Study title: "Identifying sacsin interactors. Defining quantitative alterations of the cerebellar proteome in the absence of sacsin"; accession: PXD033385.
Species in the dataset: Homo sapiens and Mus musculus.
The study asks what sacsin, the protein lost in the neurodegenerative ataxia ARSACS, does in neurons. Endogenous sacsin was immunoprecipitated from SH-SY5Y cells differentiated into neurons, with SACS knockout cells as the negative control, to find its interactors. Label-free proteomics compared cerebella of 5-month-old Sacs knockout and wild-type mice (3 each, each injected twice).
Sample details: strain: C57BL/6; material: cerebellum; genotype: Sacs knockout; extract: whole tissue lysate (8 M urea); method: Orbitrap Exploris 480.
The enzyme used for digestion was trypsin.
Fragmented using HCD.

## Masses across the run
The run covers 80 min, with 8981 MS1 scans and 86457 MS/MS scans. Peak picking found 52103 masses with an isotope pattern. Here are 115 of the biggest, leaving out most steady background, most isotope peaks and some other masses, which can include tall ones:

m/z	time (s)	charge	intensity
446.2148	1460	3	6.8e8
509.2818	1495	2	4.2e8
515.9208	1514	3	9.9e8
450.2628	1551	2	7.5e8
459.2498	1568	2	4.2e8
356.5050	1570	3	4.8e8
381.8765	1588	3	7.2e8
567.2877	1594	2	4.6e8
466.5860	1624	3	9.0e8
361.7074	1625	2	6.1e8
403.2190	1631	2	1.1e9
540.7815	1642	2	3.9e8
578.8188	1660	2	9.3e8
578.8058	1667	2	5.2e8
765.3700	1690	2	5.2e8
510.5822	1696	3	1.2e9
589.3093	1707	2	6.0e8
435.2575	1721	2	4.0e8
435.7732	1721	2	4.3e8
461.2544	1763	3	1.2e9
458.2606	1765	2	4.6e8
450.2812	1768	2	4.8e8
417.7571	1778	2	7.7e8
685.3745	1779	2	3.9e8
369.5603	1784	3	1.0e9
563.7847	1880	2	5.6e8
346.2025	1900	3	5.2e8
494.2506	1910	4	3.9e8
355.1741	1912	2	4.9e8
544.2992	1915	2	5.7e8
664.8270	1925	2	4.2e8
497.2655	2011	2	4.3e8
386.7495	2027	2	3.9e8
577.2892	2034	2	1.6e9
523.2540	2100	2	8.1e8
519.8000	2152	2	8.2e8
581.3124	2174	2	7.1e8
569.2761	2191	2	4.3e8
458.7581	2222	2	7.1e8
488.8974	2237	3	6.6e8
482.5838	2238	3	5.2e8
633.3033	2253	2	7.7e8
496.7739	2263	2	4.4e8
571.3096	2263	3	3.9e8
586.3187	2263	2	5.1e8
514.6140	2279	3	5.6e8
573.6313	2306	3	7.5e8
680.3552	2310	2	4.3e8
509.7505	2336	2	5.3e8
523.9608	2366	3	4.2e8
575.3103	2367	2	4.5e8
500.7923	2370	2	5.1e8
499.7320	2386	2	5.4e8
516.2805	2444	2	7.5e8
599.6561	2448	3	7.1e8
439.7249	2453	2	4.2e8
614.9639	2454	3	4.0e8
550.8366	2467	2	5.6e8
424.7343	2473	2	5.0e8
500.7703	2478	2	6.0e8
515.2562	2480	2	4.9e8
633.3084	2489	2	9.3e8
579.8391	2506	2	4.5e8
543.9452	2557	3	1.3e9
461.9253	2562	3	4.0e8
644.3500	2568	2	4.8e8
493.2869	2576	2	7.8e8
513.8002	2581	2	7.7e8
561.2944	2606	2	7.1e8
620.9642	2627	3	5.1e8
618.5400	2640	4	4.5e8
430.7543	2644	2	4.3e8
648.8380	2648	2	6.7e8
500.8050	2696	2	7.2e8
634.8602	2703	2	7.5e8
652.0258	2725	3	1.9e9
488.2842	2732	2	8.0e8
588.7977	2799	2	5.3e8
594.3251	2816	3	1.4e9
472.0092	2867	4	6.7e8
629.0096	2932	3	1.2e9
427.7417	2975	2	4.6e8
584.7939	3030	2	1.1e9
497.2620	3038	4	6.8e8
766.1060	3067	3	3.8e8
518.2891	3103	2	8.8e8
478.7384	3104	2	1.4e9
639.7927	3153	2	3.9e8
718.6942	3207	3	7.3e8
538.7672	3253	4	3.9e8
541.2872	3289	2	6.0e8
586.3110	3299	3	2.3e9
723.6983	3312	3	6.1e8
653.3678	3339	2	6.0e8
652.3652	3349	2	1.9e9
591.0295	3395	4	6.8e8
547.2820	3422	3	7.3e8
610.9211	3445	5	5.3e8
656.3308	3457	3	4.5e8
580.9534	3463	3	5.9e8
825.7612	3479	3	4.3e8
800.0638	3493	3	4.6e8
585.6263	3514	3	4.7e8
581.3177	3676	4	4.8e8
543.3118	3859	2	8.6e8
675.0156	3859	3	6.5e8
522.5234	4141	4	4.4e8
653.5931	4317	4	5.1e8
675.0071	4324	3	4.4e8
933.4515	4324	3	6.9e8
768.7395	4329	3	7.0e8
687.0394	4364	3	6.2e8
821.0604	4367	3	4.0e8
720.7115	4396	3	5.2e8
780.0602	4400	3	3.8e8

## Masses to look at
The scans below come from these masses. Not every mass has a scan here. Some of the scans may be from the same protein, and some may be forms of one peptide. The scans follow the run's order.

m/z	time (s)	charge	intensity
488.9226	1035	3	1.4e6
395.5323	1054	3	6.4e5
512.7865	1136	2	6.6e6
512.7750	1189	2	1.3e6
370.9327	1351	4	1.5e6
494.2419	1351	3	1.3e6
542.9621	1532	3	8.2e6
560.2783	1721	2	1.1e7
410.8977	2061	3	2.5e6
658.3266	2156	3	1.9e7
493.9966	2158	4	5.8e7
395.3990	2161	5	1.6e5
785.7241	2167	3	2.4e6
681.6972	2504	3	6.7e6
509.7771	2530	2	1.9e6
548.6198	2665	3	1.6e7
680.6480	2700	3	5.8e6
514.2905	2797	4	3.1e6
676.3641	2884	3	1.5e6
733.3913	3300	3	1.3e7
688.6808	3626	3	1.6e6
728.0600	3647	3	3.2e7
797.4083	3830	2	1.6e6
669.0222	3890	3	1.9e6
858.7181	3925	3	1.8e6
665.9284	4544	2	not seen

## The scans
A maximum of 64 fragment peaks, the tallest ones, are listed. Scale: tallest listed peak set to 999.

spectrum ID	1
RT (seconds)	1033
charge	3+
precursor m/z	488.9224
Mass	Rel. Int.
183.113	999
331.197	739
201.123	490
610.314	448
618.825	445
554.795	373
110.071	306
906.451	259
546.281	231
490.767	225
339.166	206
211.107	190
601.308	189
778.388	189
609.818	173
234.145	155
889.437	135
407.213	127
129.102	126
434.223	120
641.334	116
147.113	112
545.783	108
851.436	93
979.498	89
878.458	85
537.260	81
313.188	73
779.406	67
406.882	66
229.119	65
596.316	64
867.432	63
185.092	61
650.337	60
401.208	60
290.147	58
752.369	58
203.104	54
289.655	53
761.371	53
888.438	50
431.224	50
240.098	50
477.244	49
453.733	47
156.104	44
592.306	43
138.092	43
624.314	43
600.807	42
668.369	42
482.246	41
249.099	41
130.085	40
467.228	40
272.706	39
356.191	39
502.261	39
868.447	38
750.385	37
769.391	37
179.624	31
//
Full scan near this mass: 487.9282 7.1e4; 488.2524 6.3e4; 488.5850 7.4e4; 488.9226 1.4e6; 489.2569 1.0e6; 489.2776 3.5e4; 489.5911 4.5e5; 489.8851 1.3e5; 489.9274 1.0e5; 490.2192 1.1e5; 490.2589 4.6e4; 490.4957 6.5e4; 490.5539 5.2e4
Peak annotations: y1 (147.113), y2 (234.145), y3 (331.197), y5 (596.316), y7 (867.432), y7++ (434.223), y8++ (490.767), y9++ (554.795), y10++ (618.825), y11++ (668.369), b2 (229.119), y1-H2O (129.102), y1-NH3 (130.085), y3-H2O (313.188), y5-H2O++ (289.655), y5-NH3++ (290.147), y8-NH3++ (482.246), y9-H2O++ (545.783), y9-NH3++ (546.281), y10-H2O++ (609.818), y10-NH3++ (610.314), b2-H2O (211.107), b3-H2O (339.166), b4-H2O (467.228), b7-H2O (851.436), b8-H2O (979.498), a2 (201.123), int PS (185.092), int VQQ (356.191), imm H (110.071)
First choice: EVQQIRDQHPSK
ID confidence: confident
Other contenders: none

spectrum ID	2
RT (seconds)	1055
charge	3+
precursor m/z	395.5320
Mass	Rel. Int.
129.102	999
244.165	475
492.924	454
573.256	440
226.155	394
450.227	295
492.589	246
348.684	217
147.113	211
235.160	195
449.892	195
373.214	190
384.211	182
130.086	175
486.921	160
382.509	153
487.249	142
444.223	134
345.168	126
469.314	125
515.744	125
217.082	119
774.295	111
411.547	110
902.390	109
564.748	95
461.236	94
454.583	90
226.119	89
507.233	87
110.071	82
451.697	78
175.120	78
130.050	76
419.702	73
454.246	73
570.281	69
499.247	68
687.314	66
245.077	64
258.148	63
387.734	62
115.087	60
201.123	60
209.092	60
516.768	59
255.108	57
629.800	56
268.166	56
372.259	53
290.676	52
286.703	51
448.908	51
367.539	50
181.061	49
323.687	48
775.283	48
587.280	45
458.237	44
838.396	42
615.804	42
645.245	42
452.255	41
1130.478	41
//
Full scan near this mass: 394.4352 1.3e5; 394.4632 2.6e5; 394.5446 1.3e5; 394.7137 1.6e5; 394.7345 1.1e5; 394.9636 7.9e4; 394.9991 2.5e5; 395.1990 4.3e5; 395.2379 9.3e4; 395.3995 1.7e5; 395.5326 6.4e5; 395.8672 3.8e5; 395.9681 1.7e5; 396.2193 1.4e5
Peak annotations: y1 (147.113), y5 (461.236), b3 (345.168), b5 (499.247), b6 (570.281), b10 (838.396), b10++ (419.702), y1-H2O (129.102), y1-NH3 (130.086), y2-H2O (258.148)
First choice: RMGPGAT[Dehydrated]AGGAEK
ID confidence: possible
Other contenders: none

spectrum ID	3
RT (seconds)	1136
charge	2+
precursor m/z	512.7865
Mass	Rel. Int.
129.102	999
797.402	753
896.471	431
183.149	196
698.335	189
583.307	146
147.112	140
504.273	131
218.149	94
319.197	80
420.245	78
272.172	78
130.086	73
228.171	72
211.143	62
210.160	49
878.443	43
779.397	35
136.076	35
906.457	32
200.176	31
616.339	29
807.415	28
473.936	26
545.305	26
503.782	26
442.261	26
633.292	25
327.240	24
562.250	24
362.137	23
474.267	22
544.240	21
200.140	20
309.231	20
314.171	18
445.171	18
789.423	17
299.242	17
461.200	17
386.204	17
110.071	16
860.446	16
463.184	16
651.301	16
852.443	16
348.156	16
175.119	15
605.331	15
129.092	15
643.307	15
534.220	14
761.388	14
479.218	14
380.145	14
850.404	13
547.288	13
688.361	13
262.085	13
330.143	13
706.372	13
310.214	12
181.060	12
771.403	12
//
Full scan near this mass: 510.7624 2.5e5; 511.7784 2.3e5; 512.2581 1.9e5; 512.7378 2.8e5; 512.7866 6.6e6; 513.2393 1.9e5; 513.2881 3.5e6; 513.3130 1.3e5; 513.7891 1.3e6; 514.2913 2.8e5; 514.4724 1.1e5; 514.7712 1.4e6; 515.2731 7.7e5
Peak annotations: y1 (147.112), y2 (218.149), y3 (319.197), y4 (420.245), y5 (583.307), y6 (698.335), y7 (797.402), y8 (896.471), b2 (228.171), b3 (327.240), b4 (442.261), b5 (605.331), b6 (706.372), b7 (807.415), y1-H2O (129.102), y1-NH3 (130.086), y2-H2O (200.140), y7-H2O (779.397), b2-H2O (210.160), b2-NH3 (211.143), b3-H2O (309.231), b3-NH3 (310.214), b6-H2O (688.361), b8-H2O (860.446), a2 (200.176), a3 (299.242), prec-H2O++ (503.782), prec-NH3++ (504.273), int VVD (314.171), int DYT (380.145), imm Y (136.076)
First choice: KVVDYTTAK
ID confidence: confident
Other contenders: none

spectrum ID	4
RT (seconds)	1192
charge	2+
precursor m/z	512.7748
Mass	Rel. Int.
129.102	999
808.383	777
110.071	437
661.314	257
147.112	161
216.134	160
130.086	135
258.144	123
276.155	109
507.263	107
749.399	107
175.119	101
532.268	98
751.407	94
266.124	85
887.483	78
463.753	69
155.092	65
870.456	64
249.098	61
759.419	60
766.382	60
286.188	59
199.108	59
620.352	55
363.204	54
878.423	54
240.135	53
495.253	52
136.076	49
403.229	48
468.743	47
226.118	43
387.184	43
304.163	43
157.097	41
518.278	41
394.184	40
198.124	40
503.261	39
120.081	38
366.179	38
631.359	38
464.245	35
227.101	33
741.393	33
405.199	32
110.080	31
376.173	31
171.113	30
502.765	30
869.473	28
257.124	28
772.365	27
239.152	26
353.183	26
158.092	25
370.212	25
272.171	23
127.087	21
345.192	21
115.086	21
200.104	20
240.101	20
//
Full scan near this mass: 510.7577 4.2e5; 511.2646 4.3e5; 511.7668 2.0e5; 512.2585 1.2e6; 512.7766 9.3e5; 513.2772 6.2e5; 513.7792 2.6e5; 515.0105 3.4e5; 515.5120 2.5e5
Peak annotations: y1 (147.112), y2 (276.155), y3 (405.199), y4 (518.278), y5 (631.359), y6 (759.419), y7 (887.483), b2 (266.124), b3 (394.184), b4 (507.263), b5 (620.352), b6 (749.399), b7 (878.423), y1-H2O (129.102), y1-NH3 (130.086), y2-H2O (258.144), y3-H2O (387.184), y7-H2O (869.473), y7-NH3 (870.456), b2-NH3 (249.098), b3-H2O (376.173), imm H (110.071)
First choice: HQQLLEEK
ID confidence: confident
Other contenders: none

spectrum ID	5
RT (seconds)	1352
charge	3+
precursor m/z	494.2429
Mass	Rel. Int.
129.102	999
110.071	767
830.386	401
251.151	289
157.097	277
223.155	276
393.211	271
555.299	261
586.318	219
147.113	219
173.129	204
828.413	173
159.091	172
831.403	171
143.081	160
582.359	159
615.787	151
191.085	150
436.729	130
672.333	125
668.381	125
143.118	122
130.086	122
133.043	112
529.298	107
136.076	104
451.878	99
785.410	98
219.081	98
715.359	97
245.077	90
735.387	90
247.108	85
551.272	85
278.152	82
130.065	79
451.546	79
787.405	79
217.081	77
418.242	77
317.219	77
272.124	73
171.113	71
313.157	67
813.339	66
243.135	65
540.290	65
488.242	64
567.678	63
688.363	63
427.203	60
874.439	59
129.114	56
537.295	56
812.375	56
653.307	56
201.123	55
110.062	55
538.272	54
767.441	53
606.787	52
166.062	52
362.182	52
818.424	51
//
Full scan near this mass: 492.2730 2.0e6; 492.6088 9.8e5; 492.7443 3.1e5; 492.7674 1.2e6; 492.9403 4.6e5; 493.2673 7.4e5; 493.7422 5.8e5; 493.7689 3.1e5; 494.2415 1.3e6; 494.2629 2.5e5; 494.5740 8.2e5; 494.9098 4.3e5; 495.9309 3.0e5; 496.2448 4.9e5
Peak annotations: y1 (147.113), y3 (418.242), y4 (555.299), y4++ (278.152), y5 (668.381), y6 (828.413), y8++ (551.272), y9++ (615.787), y10++ (672.333), b2 (251.151), b5 (653.307), b6 (813.339), y1-H2O (129.102), y1-NH3 (130.086), y4-H2O (537.295), y4-NH3 (538.272), y9-H2O++ (606.787), b3-H2O (362.182), a2 (223.155), prec-H2O+++ (488.242), imm H (110.071), imm R (129.114), imm C(cam) (133.043), imm W (159.091)
First choice: HLESWC[Carbamidomethyl]IHRDK
ID confidence: confident
Other contenders: none

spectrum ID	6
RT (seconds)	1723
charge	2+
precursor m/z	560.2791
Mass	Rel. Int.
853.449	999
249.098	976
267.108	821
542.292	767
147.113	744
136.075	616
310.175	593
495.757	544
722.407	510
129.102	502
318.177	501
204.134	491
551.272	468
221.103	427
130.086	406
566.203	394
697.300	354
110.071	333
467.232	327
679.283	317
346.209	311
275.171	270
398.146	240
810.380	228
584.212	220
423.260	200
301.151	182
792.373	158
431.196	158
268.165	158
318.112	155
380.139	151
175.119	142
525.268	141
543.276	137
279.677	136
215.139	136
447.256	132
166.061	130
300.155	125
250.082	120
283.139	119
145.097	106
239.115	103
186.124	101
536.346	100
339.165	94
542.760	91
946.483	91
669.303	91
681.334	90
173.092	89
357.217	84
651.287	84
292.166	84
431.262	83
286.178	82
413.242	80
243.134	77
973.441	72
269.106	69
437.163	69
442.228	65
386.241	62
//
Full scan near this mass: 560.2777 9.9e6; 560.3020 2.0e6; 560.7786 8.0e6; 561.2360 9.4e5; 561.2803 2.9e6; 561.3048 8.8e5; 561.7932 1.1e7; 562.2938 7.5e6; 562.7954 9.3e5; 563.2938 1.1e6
Peak annotations: y1 (147.113), y2 (310.175), y3 (423.260), y4 (536.346), y6 (722.407), y7 (853.449), y8++ (495.757), b2 (267.108), b3 (398.146), b5 (584.212), b6 (697.300), b7 (810.380), b8 (973.441), y1-H2O (129.102), y1-NH3 (130.086), y2-H2O (292.166), b2-H2O (249.098), b3-H2O (380.139), b4-H2O (437.163), b5-H2O (566.203), b6-H2O (679.283), b7-H2O (792.373), a2 (239.115), a6 (669.303), prec-H2O++ (551.272), int EI-CO (215.139), int EI (243.134), int HM (269.106), int GEI (300.155), int MGE (318.112), int GEIL (413.242), int MGEI (431.196), imm H (110.071), imm Y (136.075)
First choice: EHMGEILYK
ID confidence: confident
Other contenders: none

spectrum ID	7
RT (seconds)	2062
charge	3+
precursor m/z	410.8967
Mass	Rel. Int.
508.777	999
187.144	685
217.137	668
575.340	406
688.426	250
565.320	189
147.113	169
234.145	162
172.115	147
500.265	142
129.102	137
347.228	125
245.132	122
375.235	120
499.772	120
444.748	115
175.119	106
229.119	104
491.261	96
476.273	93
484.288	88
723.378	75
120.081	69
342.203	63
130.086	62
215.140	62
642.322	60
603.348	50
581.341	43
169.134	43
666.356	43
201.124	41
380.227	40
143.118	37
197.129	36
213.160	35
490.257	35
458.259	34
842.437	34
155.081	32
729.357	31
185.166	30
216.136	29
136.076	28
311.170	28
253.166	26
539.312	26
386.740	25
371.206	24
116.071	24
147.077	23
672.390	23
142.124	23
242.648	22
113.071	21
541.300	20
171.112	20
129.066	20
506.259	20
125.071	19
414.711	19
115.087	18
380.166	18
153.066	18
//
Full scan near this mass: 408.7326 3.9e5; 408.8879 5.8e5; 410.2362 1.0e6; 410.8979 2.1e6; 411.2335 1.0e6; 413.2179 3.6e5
Peak annotations: y1 (175.119), y3 (375.235), y4 (490.257), y5 (603.348), y6++ (380.227), y7++ (444.748), y8++ (508.777), y9++ (565.320), b2 (215.140), y8-H2O++ (499.772), y8-NH3++ (500.265), b2-H2O (197.129), a2 (187.144), int SL (201.124), int LD (229.119)
First choice: TIQERLDSLR
ID confidence: confident
Other contenders: none

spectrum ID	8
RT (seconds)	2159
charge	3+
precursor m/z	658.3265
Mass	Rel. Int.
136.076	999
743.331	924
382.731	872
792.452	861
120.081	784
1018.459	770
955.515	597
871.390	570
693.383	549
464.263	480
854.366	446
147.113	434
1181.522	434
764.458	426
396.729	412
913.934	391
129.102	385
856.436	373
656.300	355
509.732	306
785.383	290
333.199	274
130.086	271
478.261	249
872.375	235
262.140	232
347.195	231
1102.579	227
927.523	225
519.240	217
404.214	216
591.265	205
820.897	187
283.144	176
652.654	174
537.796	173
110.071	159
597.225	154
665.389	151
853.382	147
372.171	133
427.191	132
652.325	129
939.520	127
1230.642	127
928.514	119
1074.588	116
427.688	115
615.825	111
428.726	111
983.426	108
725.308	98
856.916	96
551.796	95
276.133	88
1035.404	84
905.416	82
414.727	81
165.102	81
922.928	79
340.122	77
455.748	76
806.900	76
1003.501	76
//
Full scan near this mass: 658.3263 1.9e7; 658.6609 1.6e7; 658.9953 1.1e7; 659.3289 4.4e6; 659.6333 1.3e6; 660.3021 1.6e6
Peak annotations: y1 (147.113), y2 (262.140), y4 (404.214), y5 (519.240), y6 (656.300), y7 (743.331), y7++ (372.171), y8 (871.390), y9 (1018.459), y9++ (509.732), y10 (1181.522), y10++ (591.265), b6 (693.383), b6++ (347.195), b7 (792.452), b7++ (396.729), b8 (955.515), b8++ (478.261), b9 (1102.579), b9++ (551.796), b10 (1230.642), b10++ (615.825), b13++ (785.383), b14++ (820.897), b16++ (913.934), y1-H2O (129.102), y1-NH3 (130.086), y8-H2O (853.382), y8-NH3 (854.366), y8-H2O++ (427.191), y8-NH3++ (427.688), b16-NH3++ (905.416), a6 (665.389), a7 (764.458), a8 (927.523), a9 (1074.588), prec-H2O+++ (652.325), prec-NH3+++ (652.654), int FQ (276.133), int SHD (340.122), imm H (110.071), imm F (120.081), imm Y (136.076)
First choice: KRGFGFVYFQSHDAADK
ID confidence: confident
Other contenders: none

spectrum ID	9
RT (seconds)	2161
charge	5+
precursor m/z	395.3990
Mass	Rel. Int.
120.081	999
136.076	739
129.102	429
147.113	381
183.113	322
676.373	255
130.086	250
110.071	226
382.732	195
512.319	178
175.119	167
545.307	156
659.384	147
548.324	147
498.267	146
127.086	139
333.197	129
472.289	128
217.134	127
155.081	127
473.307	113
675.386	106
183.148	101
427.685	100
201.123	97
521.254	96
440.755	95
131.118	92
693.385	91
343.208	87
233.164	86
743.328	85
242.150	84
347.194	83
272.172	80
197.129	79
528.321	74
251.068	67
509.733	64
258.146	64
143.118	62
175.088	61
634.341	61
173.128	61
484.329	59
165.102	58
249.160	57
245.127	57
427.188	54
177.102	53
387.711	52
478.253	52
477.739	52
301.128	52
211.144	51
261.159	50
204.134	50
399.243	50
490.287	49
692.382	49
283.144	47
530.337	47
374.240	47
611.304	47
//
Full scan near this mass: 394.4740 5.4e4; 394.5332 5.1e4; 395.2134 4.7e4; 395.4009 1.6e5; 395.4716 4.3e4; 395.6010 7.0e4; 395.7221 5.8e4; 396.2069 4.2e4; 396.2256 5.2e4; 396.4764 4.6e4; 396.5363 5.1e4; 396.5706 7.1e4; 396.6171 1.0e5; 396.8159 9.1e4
The same neutral mass as scan 8, in a different charge state and at about the same time. Recurring here: scan 8's b6, b6++, b8++, y1, y7 and y9++.
Peak annotations: y1 (147.113), y7 (743.328), y9++ (509.733), b6 (693.385), b6++ (347.194), b8++ (478.253), y1-H2O (129.102), y1-NH3 (130.086), y8-H2O++ (427.188), y8-NH3++ (427.685), imm H (110.071), imm F (120.081), imm Y (136.076)
First choice: KRGFGFVYFQSHDAADK
ID confidence: probable
Other contenders: none

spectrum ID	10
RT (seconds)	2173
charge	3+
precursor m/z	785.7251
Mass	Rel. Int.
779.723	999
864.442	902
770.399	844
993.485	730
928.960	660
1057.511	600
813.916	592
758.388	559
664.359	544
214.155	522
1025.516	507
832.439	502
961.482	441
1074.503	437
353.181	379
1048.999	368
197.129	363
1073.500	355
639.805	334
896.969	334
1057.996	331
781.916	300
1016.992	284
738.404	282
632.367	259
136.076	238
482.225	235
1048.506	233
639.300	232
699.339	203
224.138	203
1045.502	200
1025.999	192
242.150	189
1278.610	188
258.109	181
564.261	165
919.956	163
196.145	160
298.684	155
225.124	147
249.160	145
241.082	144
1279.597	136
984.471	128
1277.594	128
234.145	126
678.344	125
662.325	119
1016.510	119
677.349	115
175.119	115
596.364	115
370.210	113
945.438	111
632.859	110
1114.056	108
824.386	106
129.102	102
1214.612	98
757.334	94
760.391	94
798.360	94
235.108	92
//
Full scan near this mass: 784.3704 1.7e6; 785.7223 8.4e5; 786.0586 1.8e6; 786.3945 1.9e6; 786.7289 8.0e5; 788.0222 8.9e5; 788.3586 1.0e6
Peak annotations: y1 (175.119), y5 (596.364), y5++ (298.684), y12++ (664.359), y14++ (770.399), y15++ (813.916), y16++ (864.442), y17++ (928.960), y18++ (993.485), y19++ (1057.511), y20++ (1114.056), b2 (242.150), b3 (370.210), y14-CH4SO++ (738.404), y15-CH4SO++ (781.916), y16-CH4SO++ (832.439), y17-H2O++ (919.956), y18-CH4SO++ (961.482), y18-H2O++ (984.471), y19-CH4SO++ (1025.516), y19-H2O++ (1048.506), y19-NH3++ (1048.999), b2-H2O (224.138), b2-NH3 (225.124), b3-NH3 (353.181), b4-NH3 (482.225), b7-H2O (798.360), a2 (214.155), prec-H2O+++ (779.723), int QE (258.109)
First choice: QLQEETSPDGIM[Oxidation]TEALPPARR
ID confidence: confident
Other contenders: none

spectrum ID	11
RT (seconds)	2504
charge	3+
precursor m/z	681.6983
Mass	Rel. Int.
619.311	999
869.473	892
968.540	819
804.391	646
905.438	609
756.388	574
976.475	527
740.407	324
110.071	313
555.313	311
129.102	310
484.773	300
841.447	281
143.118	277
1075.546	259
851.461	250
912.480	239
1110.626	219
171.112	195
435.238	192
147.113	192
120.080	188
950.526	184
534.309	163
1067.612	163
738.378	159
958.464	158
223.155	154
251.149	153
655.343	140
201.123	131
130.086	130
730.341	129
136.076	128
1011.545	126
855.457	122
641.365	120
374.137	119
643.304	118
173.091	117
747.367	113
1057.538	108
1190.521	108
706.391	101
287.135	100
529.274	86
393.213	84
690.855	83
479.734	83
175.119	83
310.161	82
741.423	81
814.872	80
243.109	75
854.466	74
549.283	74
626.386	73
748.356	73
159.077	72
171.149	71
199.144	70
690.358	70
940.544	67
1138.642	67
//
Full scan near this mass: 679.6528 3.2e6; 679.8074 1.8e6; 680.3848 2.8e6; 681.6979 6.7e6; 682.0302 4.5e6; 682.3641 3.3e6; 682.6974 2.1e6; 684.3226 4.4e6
Peak annotations: y1 (147.113), y3 (393.213), y5 (619.311), y5++ (310.161), y6 (747.367), y7 (804.391), y8 (905.438), y9 (976.475), y10 (1075.546), b6 (643.304), b7 (756.388), b8 (869.473), b8++ (435.238), b9 (968.540), b9++ (484.773), b10 (1067.612), b10++ (534.309), b11 (1138.642), y1-H2O (129.102), y1-NH3 (130.086), y5-CH4SO (555.313), y6-NH3 (730.341), y9-CH4SO (912.480), y9-H2O (958.464), y9-H2O++ (479.734), y10-CH4SO (1011.545), y10-H2O (1057.538), y10-H2O++ (529.274), b7-H2O (738.378), b8-H2O (851.461), b9-H2O (950.526), a2 (201.123), a9 (940.544), int VA-CO (143.118), int TG (159.077), int VA (171.112), int VV-CO (171.149), int AT (173.091), int VV (199.144), int TGQ (287.135), int PEM[Oxidation] (374.137)
First choice: EVNKGDILVVATGQPEM[Oxidation]VK
ID confidence: confident
Other contenders: none

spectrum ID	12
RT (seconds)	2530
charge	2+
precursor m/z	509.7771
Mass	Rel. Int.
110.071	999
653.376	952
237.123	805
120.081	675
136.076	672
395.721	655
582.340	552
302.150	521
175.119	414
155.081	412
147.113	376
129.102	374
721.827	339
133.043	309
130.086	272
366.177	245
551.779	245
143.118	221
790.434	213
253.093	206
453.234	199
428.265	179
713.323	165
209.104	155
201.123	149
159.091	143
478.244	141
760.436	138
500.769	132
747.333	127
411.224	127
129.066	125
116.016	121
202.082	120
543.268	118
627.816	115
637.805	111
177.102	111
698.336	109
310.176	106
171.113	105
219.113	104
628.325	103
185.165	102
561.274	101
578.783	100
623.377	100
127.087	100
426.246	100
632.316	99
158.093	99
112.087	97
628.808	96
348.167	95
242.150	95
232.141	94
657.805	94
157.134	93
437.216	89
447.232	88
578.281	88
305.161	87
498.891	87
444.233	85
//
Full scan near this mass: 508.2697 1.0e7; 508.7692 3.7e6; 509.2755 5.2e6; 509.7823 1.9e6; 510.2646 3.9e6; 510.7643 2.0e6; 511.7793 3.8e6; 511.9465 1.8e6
Peak annotations: y1 (175.119), y4 (582.340), y5 (653.376), y6 (790.434), y6++ (395.721), y7++ (453.234), b3 (366.177), b4 (437.216), b4++ (219.113), y1-NH3 (158.093), y2-NH3 (305.161), y7-H2O++ (444.233), b3-H2O (348.167), a2 (201.123), prec-H2O++ (500.769), imm H (110.071), imm R-NH3 (112.087), imm F (120.081)
First choice: LDHAFLFR
ID confidence: confident
Other contenders: none

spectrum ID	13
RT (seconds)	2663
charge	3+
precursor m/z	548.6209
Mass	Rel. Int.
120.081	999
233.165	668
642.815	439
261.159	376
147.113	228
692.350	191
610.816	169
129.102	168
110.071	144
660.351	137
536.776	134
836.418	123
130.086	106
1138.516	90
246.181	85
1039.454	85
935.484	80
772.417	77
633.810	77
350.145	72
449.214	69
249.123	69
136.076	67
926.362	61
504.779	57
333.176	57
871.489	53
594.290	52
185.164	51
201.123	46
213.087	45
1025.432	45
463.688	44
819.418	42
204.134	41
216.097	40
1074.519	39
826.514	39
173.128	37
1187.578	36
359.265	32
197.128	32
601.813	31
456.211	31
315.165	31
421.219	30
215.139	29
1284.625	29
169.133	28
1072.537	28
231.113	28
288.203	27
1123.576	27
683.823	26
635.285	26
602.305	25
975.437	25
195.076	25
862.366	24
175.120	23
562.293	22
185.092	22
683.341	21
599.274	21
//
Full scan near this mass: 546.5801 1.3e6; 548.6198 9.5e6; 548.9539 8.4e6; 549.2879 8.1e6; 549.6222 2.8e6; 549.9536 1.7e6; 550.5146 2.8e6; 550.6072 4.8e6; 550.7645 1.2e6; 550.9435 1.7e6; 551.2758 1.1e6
Peak annotations: y1 (147.113), y2 (246.181), y3 (359.265), y7 (836.418), y8 (935.484), y9 (1072.537), y9++ (536.776), y10 (1187.578), y10++ (594.290), y11 (1284.625), y11++ (642.815), y12++ (692.350), b2 (261.159), y1-H2O (129.102), y1-NH3 (130.086), y7-CH4SO (772.417), y8-CH4SO (871.489), y9-CH4SO++ (504.779), y10-CH4SO (1123.576), y10-CH4SO++ (562.293), y11-CH4SO++ (610.816), y11-H2O++ (633.810), y12-CH4SO++ (660.351), y12-H2O++ (683.341), a2 (233.165), int VP-CO (169.133), int PD-CO (185.092), int VP (197.128), int PD (213.087), int PDH (350.145), int VPDH (449.214), imm H (110.071), imm F (120.081)
First choice: FLVPDHVNM[Oxidation]SELVK
ID confidence: confident
Other contenders: none

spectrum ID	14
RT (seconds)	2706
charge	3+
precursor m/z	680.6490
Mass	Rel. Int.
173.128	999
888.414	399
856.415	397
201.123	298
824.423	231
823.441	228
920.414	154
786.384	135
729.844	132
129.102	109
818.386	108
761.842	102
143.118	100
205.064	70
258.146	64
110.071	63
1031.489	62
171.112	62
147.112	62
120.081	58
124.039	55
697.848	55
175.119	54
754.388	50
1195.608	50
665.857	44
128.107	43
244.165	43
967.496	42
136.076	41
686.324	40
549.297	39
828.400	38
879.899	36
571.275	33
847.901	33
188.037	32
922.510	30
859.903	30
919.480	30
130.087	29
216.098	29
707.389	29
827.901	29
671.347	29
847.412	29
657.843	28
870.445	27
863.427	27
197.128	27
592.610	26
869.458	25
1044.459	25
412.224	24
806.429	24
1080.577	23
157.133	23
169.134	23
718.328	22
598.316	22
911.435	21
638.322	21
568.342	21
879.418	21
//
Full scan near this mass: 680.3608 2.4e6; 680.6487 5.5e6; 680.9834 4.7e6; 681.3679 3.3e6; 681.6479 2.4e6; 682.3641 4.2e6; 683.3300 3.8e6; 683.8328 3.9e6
Peak annotations: y1 (175.119), y11++ (718.328), y12++ (761.842), y13++ (818.386), y15++ (920.414), b2 (201.123), b3 (258.146), y9-NH3++ (571.275), y15-CH4SO++ (888.414), a2 (173.128), imm F (120.081), imm Y (136.076)
First choice: TVGM[Oxidation]LSNM[Dioxidation]ISFYDMARR
ID confidence: unlikely
Other contenders: TVGM[Oxidation]LSNMISFYDM[Dioxidation]ARR [unlikely]
The fragments leave the site open.

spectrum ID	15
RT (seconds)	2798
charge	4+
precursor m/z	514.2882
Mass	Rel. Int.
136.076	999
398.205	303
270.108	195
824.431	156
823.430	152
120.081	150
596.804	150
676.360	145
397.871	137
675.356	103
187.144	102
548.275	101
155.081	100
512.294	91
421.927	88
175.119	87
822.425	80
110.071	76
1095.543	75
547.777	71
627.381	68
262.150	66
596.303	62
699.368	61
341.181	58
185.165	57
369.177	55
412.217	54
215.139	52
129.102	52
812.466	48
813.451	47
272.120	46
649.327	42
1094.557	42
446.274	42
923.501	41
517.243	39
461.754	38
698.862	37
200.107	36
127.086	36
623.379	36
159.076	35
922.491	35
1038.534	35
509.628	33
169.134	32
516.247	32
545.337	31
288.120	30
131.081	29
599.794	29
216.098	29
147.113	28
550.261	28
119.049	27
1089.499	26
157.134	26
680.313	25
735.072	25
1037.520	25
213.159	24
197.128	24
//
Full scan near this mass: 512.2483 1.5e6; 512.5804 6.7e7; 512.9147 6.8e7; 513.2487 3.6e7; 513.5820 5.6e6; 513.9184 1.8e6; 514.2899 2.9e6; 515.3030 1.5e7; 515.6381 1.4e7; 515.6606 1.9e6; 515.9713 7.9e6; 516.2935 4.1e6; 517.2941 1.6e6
Peak annotations: y1 (175.119), y4 (446.274), y5 (545.337), b2++ (159.076), b6++ (369.177), b9++ (550.261), b10++ (599.794), b11++ (649.327), b12++ (698.862), imm H (110.071), imm Y (136.076), b12++ iso1 (699.368)
First choice: C[Carbamidomethyl]RYSGLQPHVVVLVATVR
ID confidence: confident
Other contenders: none

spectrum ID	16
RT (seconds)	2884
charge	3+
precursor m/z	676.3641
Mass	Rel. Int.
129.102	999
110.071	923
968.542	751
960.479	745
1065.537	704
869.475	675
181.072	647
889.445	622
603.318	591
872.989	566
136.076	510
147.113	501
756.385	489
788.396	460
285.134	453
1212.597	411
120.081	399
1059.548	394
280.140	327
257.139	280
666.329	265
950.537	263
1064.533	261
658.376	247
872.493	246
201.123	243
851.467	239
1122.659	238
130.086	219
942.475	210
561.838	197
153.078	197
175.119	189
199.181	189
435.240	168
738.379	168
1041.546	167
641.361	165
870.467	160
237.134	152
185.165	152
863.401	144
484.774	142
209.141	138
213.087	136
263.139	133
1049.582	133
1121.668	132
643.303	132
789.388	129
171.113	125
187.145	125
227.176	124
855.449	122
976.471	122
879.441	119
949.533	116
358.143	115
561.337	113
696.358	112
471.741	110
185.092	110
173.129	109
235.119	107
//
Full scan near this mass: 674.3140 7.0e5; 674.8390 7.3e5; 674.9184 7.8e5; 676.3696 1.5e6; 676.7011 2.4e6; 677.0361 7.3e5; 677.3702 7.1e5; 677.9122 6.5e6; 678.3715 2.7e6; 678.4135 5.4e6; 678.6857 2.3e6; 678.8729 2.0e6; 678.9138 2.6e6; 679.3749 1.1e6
Compared with scan 11, the neutral mass is about 16.00 Da lighter. Shared peaks include that scan's b6, b7, b8, b8++, b9, b9++ and y1. Shifted by that mass: scan 11's y5 to 603.318, y7 to 788.396, y8 to 889.445, y9 to 960.479, y10 to 1059.548.
Peak annotations: y1 (147.113), y5 (603.318), y7 (788.396), y8 (889.445), y9 (960.479), y10 (1059.548), y18++ (949.533), b6 (643.303), b7 (756.385), b8 (869.475), b8++ (435.240), b9 (968.542), b9++ (484.774), y1-H2O (129.102), y1-NH3 (130.086), y9-H2O (942.475), y9-H2O++ (471.741), y10-H2O (1041.546), b7-H2O (738.379), b8-H2O (851.467), b9-H2O (950.537), a2 (201.123), int VA (171.113), int IL-CO (199.181), int IL (227.176), int PEM (358.143)
First choice: EVNKGDILVVATGQPEMVK
ID confidence: confident
Other contenders: none

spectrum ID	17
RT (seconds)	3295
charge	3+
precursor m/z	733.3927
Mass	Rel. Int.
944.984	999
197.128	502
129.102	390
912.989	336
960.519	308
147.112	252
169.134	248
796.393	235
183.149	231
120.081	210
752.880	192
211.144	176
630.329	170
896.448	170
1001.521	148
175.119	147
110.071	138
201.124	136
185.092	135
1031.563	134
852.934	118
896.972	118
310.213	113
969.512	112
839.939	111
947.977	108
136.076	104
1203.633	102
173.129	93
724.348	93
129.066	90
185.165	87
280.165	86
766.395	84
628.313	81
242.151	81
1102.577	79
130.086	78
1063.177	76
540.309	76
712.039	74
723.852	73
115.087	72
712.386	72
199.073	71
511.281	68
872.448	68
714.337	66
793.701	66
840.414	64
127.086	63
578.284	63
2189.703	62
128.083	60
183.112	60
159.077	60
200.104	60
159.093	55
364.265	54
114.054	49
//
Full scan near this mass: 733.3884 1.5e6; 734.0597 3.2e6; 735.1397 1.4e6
Peak annotations: y1 (147.112), y8 (960.519), y9 (1031.563), y13++ (752.880), y14++ (796.393), y15++ (852.934), y16++ (896.448), y17++ (944.984), y18++ (1001.521), b2 (197.128), b3 (310.213), y1-H2O (129.102), y1-NH3 (130.086), a2 (169.134), int AG (129.066), int GT (159.077), int SL-CO (173.129), int SL-H2O (183.112), int PL-CO (183.149), int PS (185.092), int QA (200.104), int SL (201.124), int PL (211.144), imm W (159.093)
First choice: VPLPSLSPTM[Oxidation]QAGTIARWEK
ID confidence: probable
Other contenders: none

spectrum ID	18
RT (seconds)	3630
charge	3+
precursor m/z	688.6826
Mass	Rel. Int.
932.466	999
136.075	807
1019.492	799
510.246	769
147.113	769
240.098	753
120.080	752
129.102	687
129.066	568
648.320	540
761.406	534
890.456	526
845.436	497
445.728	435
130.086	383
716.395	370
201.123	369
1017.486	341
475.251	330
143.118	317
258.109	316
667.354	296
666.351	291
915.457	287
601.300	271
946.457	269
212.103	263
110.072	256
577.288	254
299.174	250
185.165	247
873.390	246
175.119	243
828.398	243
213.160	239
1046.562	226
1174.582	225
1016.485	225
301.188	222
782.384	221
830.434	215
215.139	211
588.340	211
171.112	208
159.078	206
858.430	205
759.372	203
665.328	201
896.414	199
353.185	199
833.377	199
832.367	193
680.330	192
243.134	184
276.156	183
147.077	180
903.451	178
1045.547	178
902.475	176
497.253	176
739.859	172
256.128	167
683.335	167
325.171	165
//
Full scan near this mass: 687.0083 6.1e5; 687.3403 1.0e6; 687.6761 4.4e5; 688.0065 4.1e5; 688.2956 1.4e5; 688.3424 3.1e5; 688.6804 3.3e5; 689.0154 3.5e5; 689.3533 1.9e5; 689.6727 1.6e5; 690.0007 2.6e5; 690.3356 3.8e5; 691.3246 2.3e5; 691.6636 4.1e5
Peak annotations: y1 (147.113), y4 (475.251), y5 (588.340), y6 (716.395), y7 (845.436), y8 (932.466), y9 (1045.547), y10 (1174.582), y15++ (830.434), b5 (577.288), b6 (648.320), b7 (761.406), b8 (890.456), b8++ (445.728), b9 (1019.492), b9++ (510.246), y1-H2O (129.102), y1-NH3 (130.086), y2-NH3 (201.123), y7-NH3 (828.398), y8-NH3 (915.457), b11-H2O++ (601.300), int LE-CO (215.139), int EQ-H2O (240.098), int LE (243.134), int EQ (258.109), imm H (110.072)
First choice: [Gln->pyro-Glu]-QRHATALEELSEQLEQAK
ID confidence: confident
Other contenders: none

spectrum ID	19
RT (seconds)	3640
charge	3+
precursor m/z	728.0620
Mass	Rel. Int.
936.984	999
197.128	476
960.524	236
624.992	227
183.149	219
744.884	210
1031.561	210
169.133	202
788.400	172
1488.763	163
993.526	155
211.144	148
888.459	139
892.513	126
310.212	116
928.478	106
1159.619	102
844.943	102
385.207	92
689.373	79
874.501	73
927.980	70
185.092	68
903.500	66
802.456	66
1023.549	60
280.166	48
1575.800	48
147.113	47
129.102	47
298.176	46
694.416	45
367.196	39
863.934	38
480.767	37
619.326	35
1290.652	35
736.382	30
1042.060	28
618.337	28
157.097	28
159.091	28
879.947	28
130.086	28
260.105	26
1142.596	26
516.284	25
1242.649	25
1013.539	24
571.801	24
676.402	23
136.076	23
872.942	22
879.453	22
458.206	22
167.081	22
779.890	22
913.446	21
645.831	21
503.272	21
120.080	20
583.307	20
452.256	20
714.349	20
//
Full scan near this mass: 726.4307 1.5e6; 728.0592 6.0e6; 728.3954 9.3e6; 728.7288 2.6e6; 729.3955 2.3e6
Compared with scan 17, the neutral mass is about 15.99 Da lighter. Recurring here: scan 17's b2, b3, y1, y8 and y9. Shifted by that mass, divided by the ion's charge: that scan's y13++ to 744.884, y14++ to 788.400, y15++ to 844.943, y16++ to 888.459, y17++ to 936.984.
Peak annotations: y1 (147.113), y4 (618.337), y5 (689.373), y6 (802.456), y7 (903.500), y7++ (452.256), y8 (960.524), y8++ (480.767), y9 (1031.561), y9++ (516.284), y10 (1159.619), y11 (1290.652), y11++ (645.831), y13 (1488.763), y13++ (744.884), y14 (1575.800), y14++ (788.400), y15++ (844.943), y16++ (888.459), y17++ (936.984), y17+++ (624.992), y18++ (993.526), y19++ (1042.060), b2 (197.128), b3 (310.212), b7 (694.416), b9 (892.513), b10 (1023.549), y1-H2O (129.102), y1-NH3 (130.086), y10-NH3 (1142.596), y10-NH3++ (571.801), y14-NH3++ (779.890), y16-H2O++ (879.453), y16-NH3++ (879.947), y17-H2O++ (927.980), y17-NH3++ (928.478), b7-H2O (676.402), b9-H2O (874.501), a2 (169.133), int PS-CO (157.097), int PS-H2O (167.081), int PL-CO (183.149), int PS (185.092), int PL (211.144), int MQ (260.105), int LPS-H2O (280.166), int LPS (298.176), int PSLS (385.207), int PTMQ (458.206), int PSLSPT (583.307), imm W (159.091)
First choice: VPLPSLSPTMQAGTIARWEK
ID confidence: confident
Other contenders: none

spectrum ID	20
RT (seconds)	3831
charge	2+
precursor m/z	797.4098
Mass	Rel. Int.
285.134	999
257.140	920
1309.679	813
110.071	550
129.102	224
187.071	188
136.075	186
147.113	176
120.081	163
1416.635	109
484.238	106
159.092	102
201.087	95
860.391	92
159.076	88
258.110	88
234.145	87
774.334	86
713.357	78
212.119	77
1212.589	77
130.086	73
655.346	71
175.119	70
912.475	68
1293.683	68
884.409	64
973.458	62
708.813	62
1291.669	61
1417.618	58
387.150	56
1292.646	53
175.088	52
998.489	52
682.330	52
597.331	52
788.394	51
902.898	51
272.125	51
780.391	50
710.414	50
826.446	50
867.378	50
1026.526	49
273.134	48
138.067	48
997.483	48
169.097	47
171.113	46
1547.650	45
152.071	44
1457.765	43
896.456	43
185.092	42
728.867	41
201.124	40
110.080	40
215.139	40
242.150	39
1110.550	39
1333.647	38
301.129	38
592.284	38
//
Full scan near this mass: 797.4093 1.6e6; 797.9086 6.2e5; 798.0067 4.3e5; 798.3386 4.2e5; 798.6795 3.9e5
Peak annotations: y1 (147.113), y2 (234.145), y4 (484.238), y5 (597.331), y6 (710.414), y7 (912.475), y8 (1026.526), y11 (1309.679), y11++ (655.346), y12++ (728.867), b2 (285.134), b6 (682.330), b7 (884.409), b8 (997.483), y1-H2O (129.102), y1-NH3 (130.086), y11-H2O (1291.669), y11-NH3 (1292.646), b7-NH3 (867.378), a2 (257.140), prec-H2O++ (788.394), int PS (185.092), int IS (201.124), int PSVNW[Oxidation]L (713.357), imm H (110.071), imm F (120.081), imm Y (136.075), imm W (159.092), b8 iso1 (998.489)
First choice: HFPSVNW[Oxidation]LISYSK
ID confidence: probable
Other contenders: none

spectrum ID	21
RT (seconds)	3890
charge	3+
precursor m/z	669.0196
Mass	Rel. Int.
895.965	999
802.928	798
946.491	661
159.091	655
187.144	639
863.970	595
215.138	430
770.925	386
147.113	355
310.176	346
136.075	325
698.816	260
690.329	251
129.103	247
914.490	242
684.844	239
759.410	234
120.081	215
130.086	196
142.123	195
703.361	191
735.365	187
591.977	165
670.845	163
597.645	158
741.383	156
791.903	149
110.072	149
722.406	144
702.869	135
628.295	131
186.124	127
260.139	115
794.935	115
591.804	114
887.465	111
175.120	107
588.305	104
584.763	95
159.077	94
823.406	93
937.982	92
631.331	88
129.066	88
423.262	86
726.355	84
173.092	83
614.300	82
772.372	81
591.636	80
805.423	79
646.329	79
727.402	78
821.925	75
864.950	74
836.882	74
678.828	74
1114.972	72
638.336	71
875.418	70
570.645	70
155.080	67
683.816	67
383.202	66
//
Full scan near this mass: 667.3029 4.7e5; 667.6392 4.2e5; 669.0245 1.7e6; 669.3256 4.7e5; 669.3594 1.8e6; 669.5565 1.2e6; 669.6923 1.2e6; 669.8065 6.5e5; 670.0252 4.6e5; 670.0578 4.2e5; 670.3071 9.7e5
Compared with scan 6, the neutral mass is about 885.49 Da heavier. Recurring here: scan 6's y1, y2, y3 and y6.
Peak annotations: y1 (147.113), y2 (310.176), y3 (423.262), y6 (722.406), y10++ (646.329), y11++ (702.869), y12++ (759.410), y13++ (802.928), y14++ (895.965), y14+++ (597.645), y15++ (946.491), y15+++ (631.331), b2 (215.138), b11++ (670.845), b12++ (735.365), b13++ (791.903), y1-H2O (129.103), y1-NH3 (130.086), y13-CH4SO++ (770.925), y14-CH4SO++ (863.970), y15-CH4SO++ (914.490), y15-NH3++ (937.982), b12-H2O++ (726.355), a2 (187.144), imm H (110.072), imm Y (136.075), imm W (159.091)
First choice: ITWSIIREHM[Oxidation]GEILYK
ID confidence: probable
Other contenders: none

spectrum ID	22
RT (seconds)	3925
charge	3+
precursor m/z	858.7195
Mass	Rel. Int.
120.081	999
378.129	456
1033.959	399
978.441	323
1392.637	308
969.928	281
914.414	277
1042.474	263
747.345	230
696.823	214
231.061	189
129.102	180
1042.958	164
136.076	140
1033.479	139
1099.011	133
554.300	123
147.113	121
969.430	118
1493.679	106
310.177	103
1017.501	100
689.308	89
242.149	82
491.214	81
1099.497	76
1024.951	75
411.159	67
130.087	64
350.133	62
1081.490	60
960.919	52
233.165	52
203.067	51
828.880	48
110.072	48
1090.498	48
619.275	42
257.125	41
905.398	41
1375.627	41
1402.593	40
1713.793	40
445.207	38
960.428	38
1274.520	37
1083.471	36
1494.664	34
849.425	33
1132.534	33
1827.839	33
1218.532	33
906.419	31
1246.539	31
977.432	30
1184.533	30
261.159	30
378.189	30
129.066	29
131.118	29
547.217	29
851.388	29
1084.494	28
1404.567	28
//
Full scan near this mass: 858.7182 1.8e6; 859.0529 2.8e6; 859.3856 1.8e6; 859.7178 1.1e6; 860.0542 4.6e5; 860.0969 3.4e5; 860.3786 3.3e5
Peak annotations: y1 (147.113), y2 (310.177), y4 (554.300), y7 (1017.501), y8 (1132.534), y10 (1392.637), y10++ (696.823), y11 (1493.679), y12++ (828.880), y13 (1713.793), y14 (1827.839), y14++ (914.414), y15++ (978.441), y16++ (1042.474), y17++ (1099.011), b2 (231.061), b3 (378.129), b4 (491.214), b5 (619.275), y1-H2O (129.102), y1-NH3 (130.087), y10-NH3 (1375.627), y14-H2O++ (905.398), y15-H2O++ (969.430), y15-NH3++ (969.928), y16-H2O++ (1033.479), y16-NH3++ (1033.959), y17-NH3++ (1090.498), a2 (203.067), a3 (350.133), int FL-CO (233.165), int LQ (242.149), int QQ (257.125), int FL (261.159), imm F (120.081), imm Y (136.076)
First choice: DDFLQQNGYTPYDRFC[Carbamidomethyl]PFYK
ID confidence: confident
Other contenders: none

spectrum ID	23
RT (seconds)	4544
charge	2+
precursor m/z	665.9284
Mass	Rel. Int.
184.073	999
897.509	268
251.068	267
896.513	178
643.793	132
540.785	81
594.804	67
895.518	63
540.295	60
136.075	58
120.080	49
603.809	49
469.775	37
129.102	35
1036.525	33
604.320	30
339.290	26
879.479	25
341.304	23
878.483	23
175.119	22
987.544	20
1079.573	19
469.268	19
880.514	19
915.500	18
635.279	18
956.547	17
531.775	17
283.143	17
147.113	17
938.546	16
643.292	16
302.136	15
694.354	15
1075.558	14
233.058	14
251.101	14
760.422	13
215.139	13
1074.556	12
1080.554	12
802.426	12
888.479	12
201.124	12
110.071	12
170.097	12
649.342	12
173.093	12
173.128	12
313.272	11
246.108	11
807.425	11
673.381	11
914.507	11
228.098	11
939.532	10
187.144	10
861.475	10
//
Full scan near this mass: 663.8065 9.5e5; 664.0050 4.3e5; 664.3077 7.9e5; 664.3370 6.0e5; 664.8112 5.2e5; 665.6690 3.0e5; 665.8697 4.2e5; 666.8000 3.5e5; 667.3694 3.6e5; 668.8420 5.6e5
Peak annotations: nothing assigned
First choice: no peptide assigned

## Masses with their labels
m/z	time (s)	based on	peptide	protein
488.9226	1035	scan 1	EVQQIRDQHPSK	Map1lc3a
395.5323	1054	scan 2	RMGPGAT[Dehydrated]AGGAEK (only a guess)	Rab1a, if the peptide is right
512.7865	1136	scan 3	KVVDYTTAK	Rab1a
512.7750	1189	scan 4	HQQLLEEK	Myh10
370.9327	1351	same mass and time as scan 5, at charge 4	HLESWC[Carbamidomethyl]IHRDK	Ndufb9
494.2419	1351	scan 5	HLESWC[Carbamidomethyl]IHRDK	Ndufb9
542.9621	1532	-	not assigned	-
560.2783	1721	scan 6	EHMGEILYK	Atp6v1a
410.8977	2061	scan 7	TIQERLDSLR	Arhgap21
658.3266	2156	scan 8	KRGFGFVYFQSHDAADK	Hnrnpa0
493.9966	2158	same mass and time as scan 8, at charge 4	KRGFGFVYFQSHDAADK	Hnrnpa0
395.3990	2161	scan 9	KRGFGFVYFQSHDAADK	Hnrnpa0
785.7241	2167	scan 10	QLQEETSPDGIM[Oxidation]TEALPPARR	Ndufb9
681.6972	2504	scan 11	EVNKGDILVVATGQPEM[Oxidation]VK	Mthfd1
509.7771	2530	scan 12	LDHAFLFR	Cadps2
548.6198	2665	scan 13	FLVPDHVNM[Oxidation]SELVK	Map1lc3a
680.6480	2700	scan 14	TVGM[Oxidation]LSNM[Dioxidation]ISFYDMARR (only a guess)	Atp6v1a, if the peptide is right
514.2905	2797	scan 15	C[Carbamidomethyl]RYSGLQPHVVVLVATVR	Mthfd1
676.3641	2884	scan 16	EVNKGDILVVATGQPEMVK	Mthfd1
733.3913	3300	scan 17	VPLPSLSPTM[Oxidation]QAGTIARWEK	Dlat
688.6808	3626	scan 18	[Gln->pyro-Glu]-QRHATALEELSEQLEQAK	Myh10
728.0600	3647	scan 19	VPLPSLSPTMQAGTIARWEK	Dlat
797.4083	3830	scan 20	HFPSVNW[Oxidation]LISYSK	Atp6v1a
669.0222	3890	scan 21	ITWSIIREHM[Oxidation]GEILYK	Atp6v1a
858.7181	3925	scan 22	DDFLQQNGYTPYDRFC[Carbamidomethyl]PFYK	Atp6v1a
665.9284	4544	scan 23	not assigned	-

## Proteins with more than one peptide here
- Scans 1 and 13: 2 peptides of Microtubule-associated protein 1 light chain 3 alpha (Map1lc3a, Q91VR7). These scans cover residues 19-30 and 52-65 of its 121 residues.
- Scans 4 and 18: 2 peptides of Myosin-10 (Myh10, Q61879). These scans cover residues 882-889 and 1199-1216 of its 1976 residues.
- Scans 5 and 10: 2 peptides of NADH dehydrogenase [ubiquinone] 1 beta subcomplex subunit 9 (Ndufb9, Q9CQJ8). These scans cover residues 26-36 and 139-159 of its 179 residues.
- Scans 6, 20, 21 and 22: 4 peptides of V-type proton ATPase catalytic subunit A (Atp6v1a, P50516). These scans cover residues 444-456, 517-536 and 565-580 of its 617 residues. Scan 14 may belong here too.
- Scans 11, 15 and 16: 2 peptides of C-1-tetrahydrofolate synthase, cytoplasmic (Mthfd1, Q922D8). These scans cover residues 205-223 and 685-702 of its 935 residues.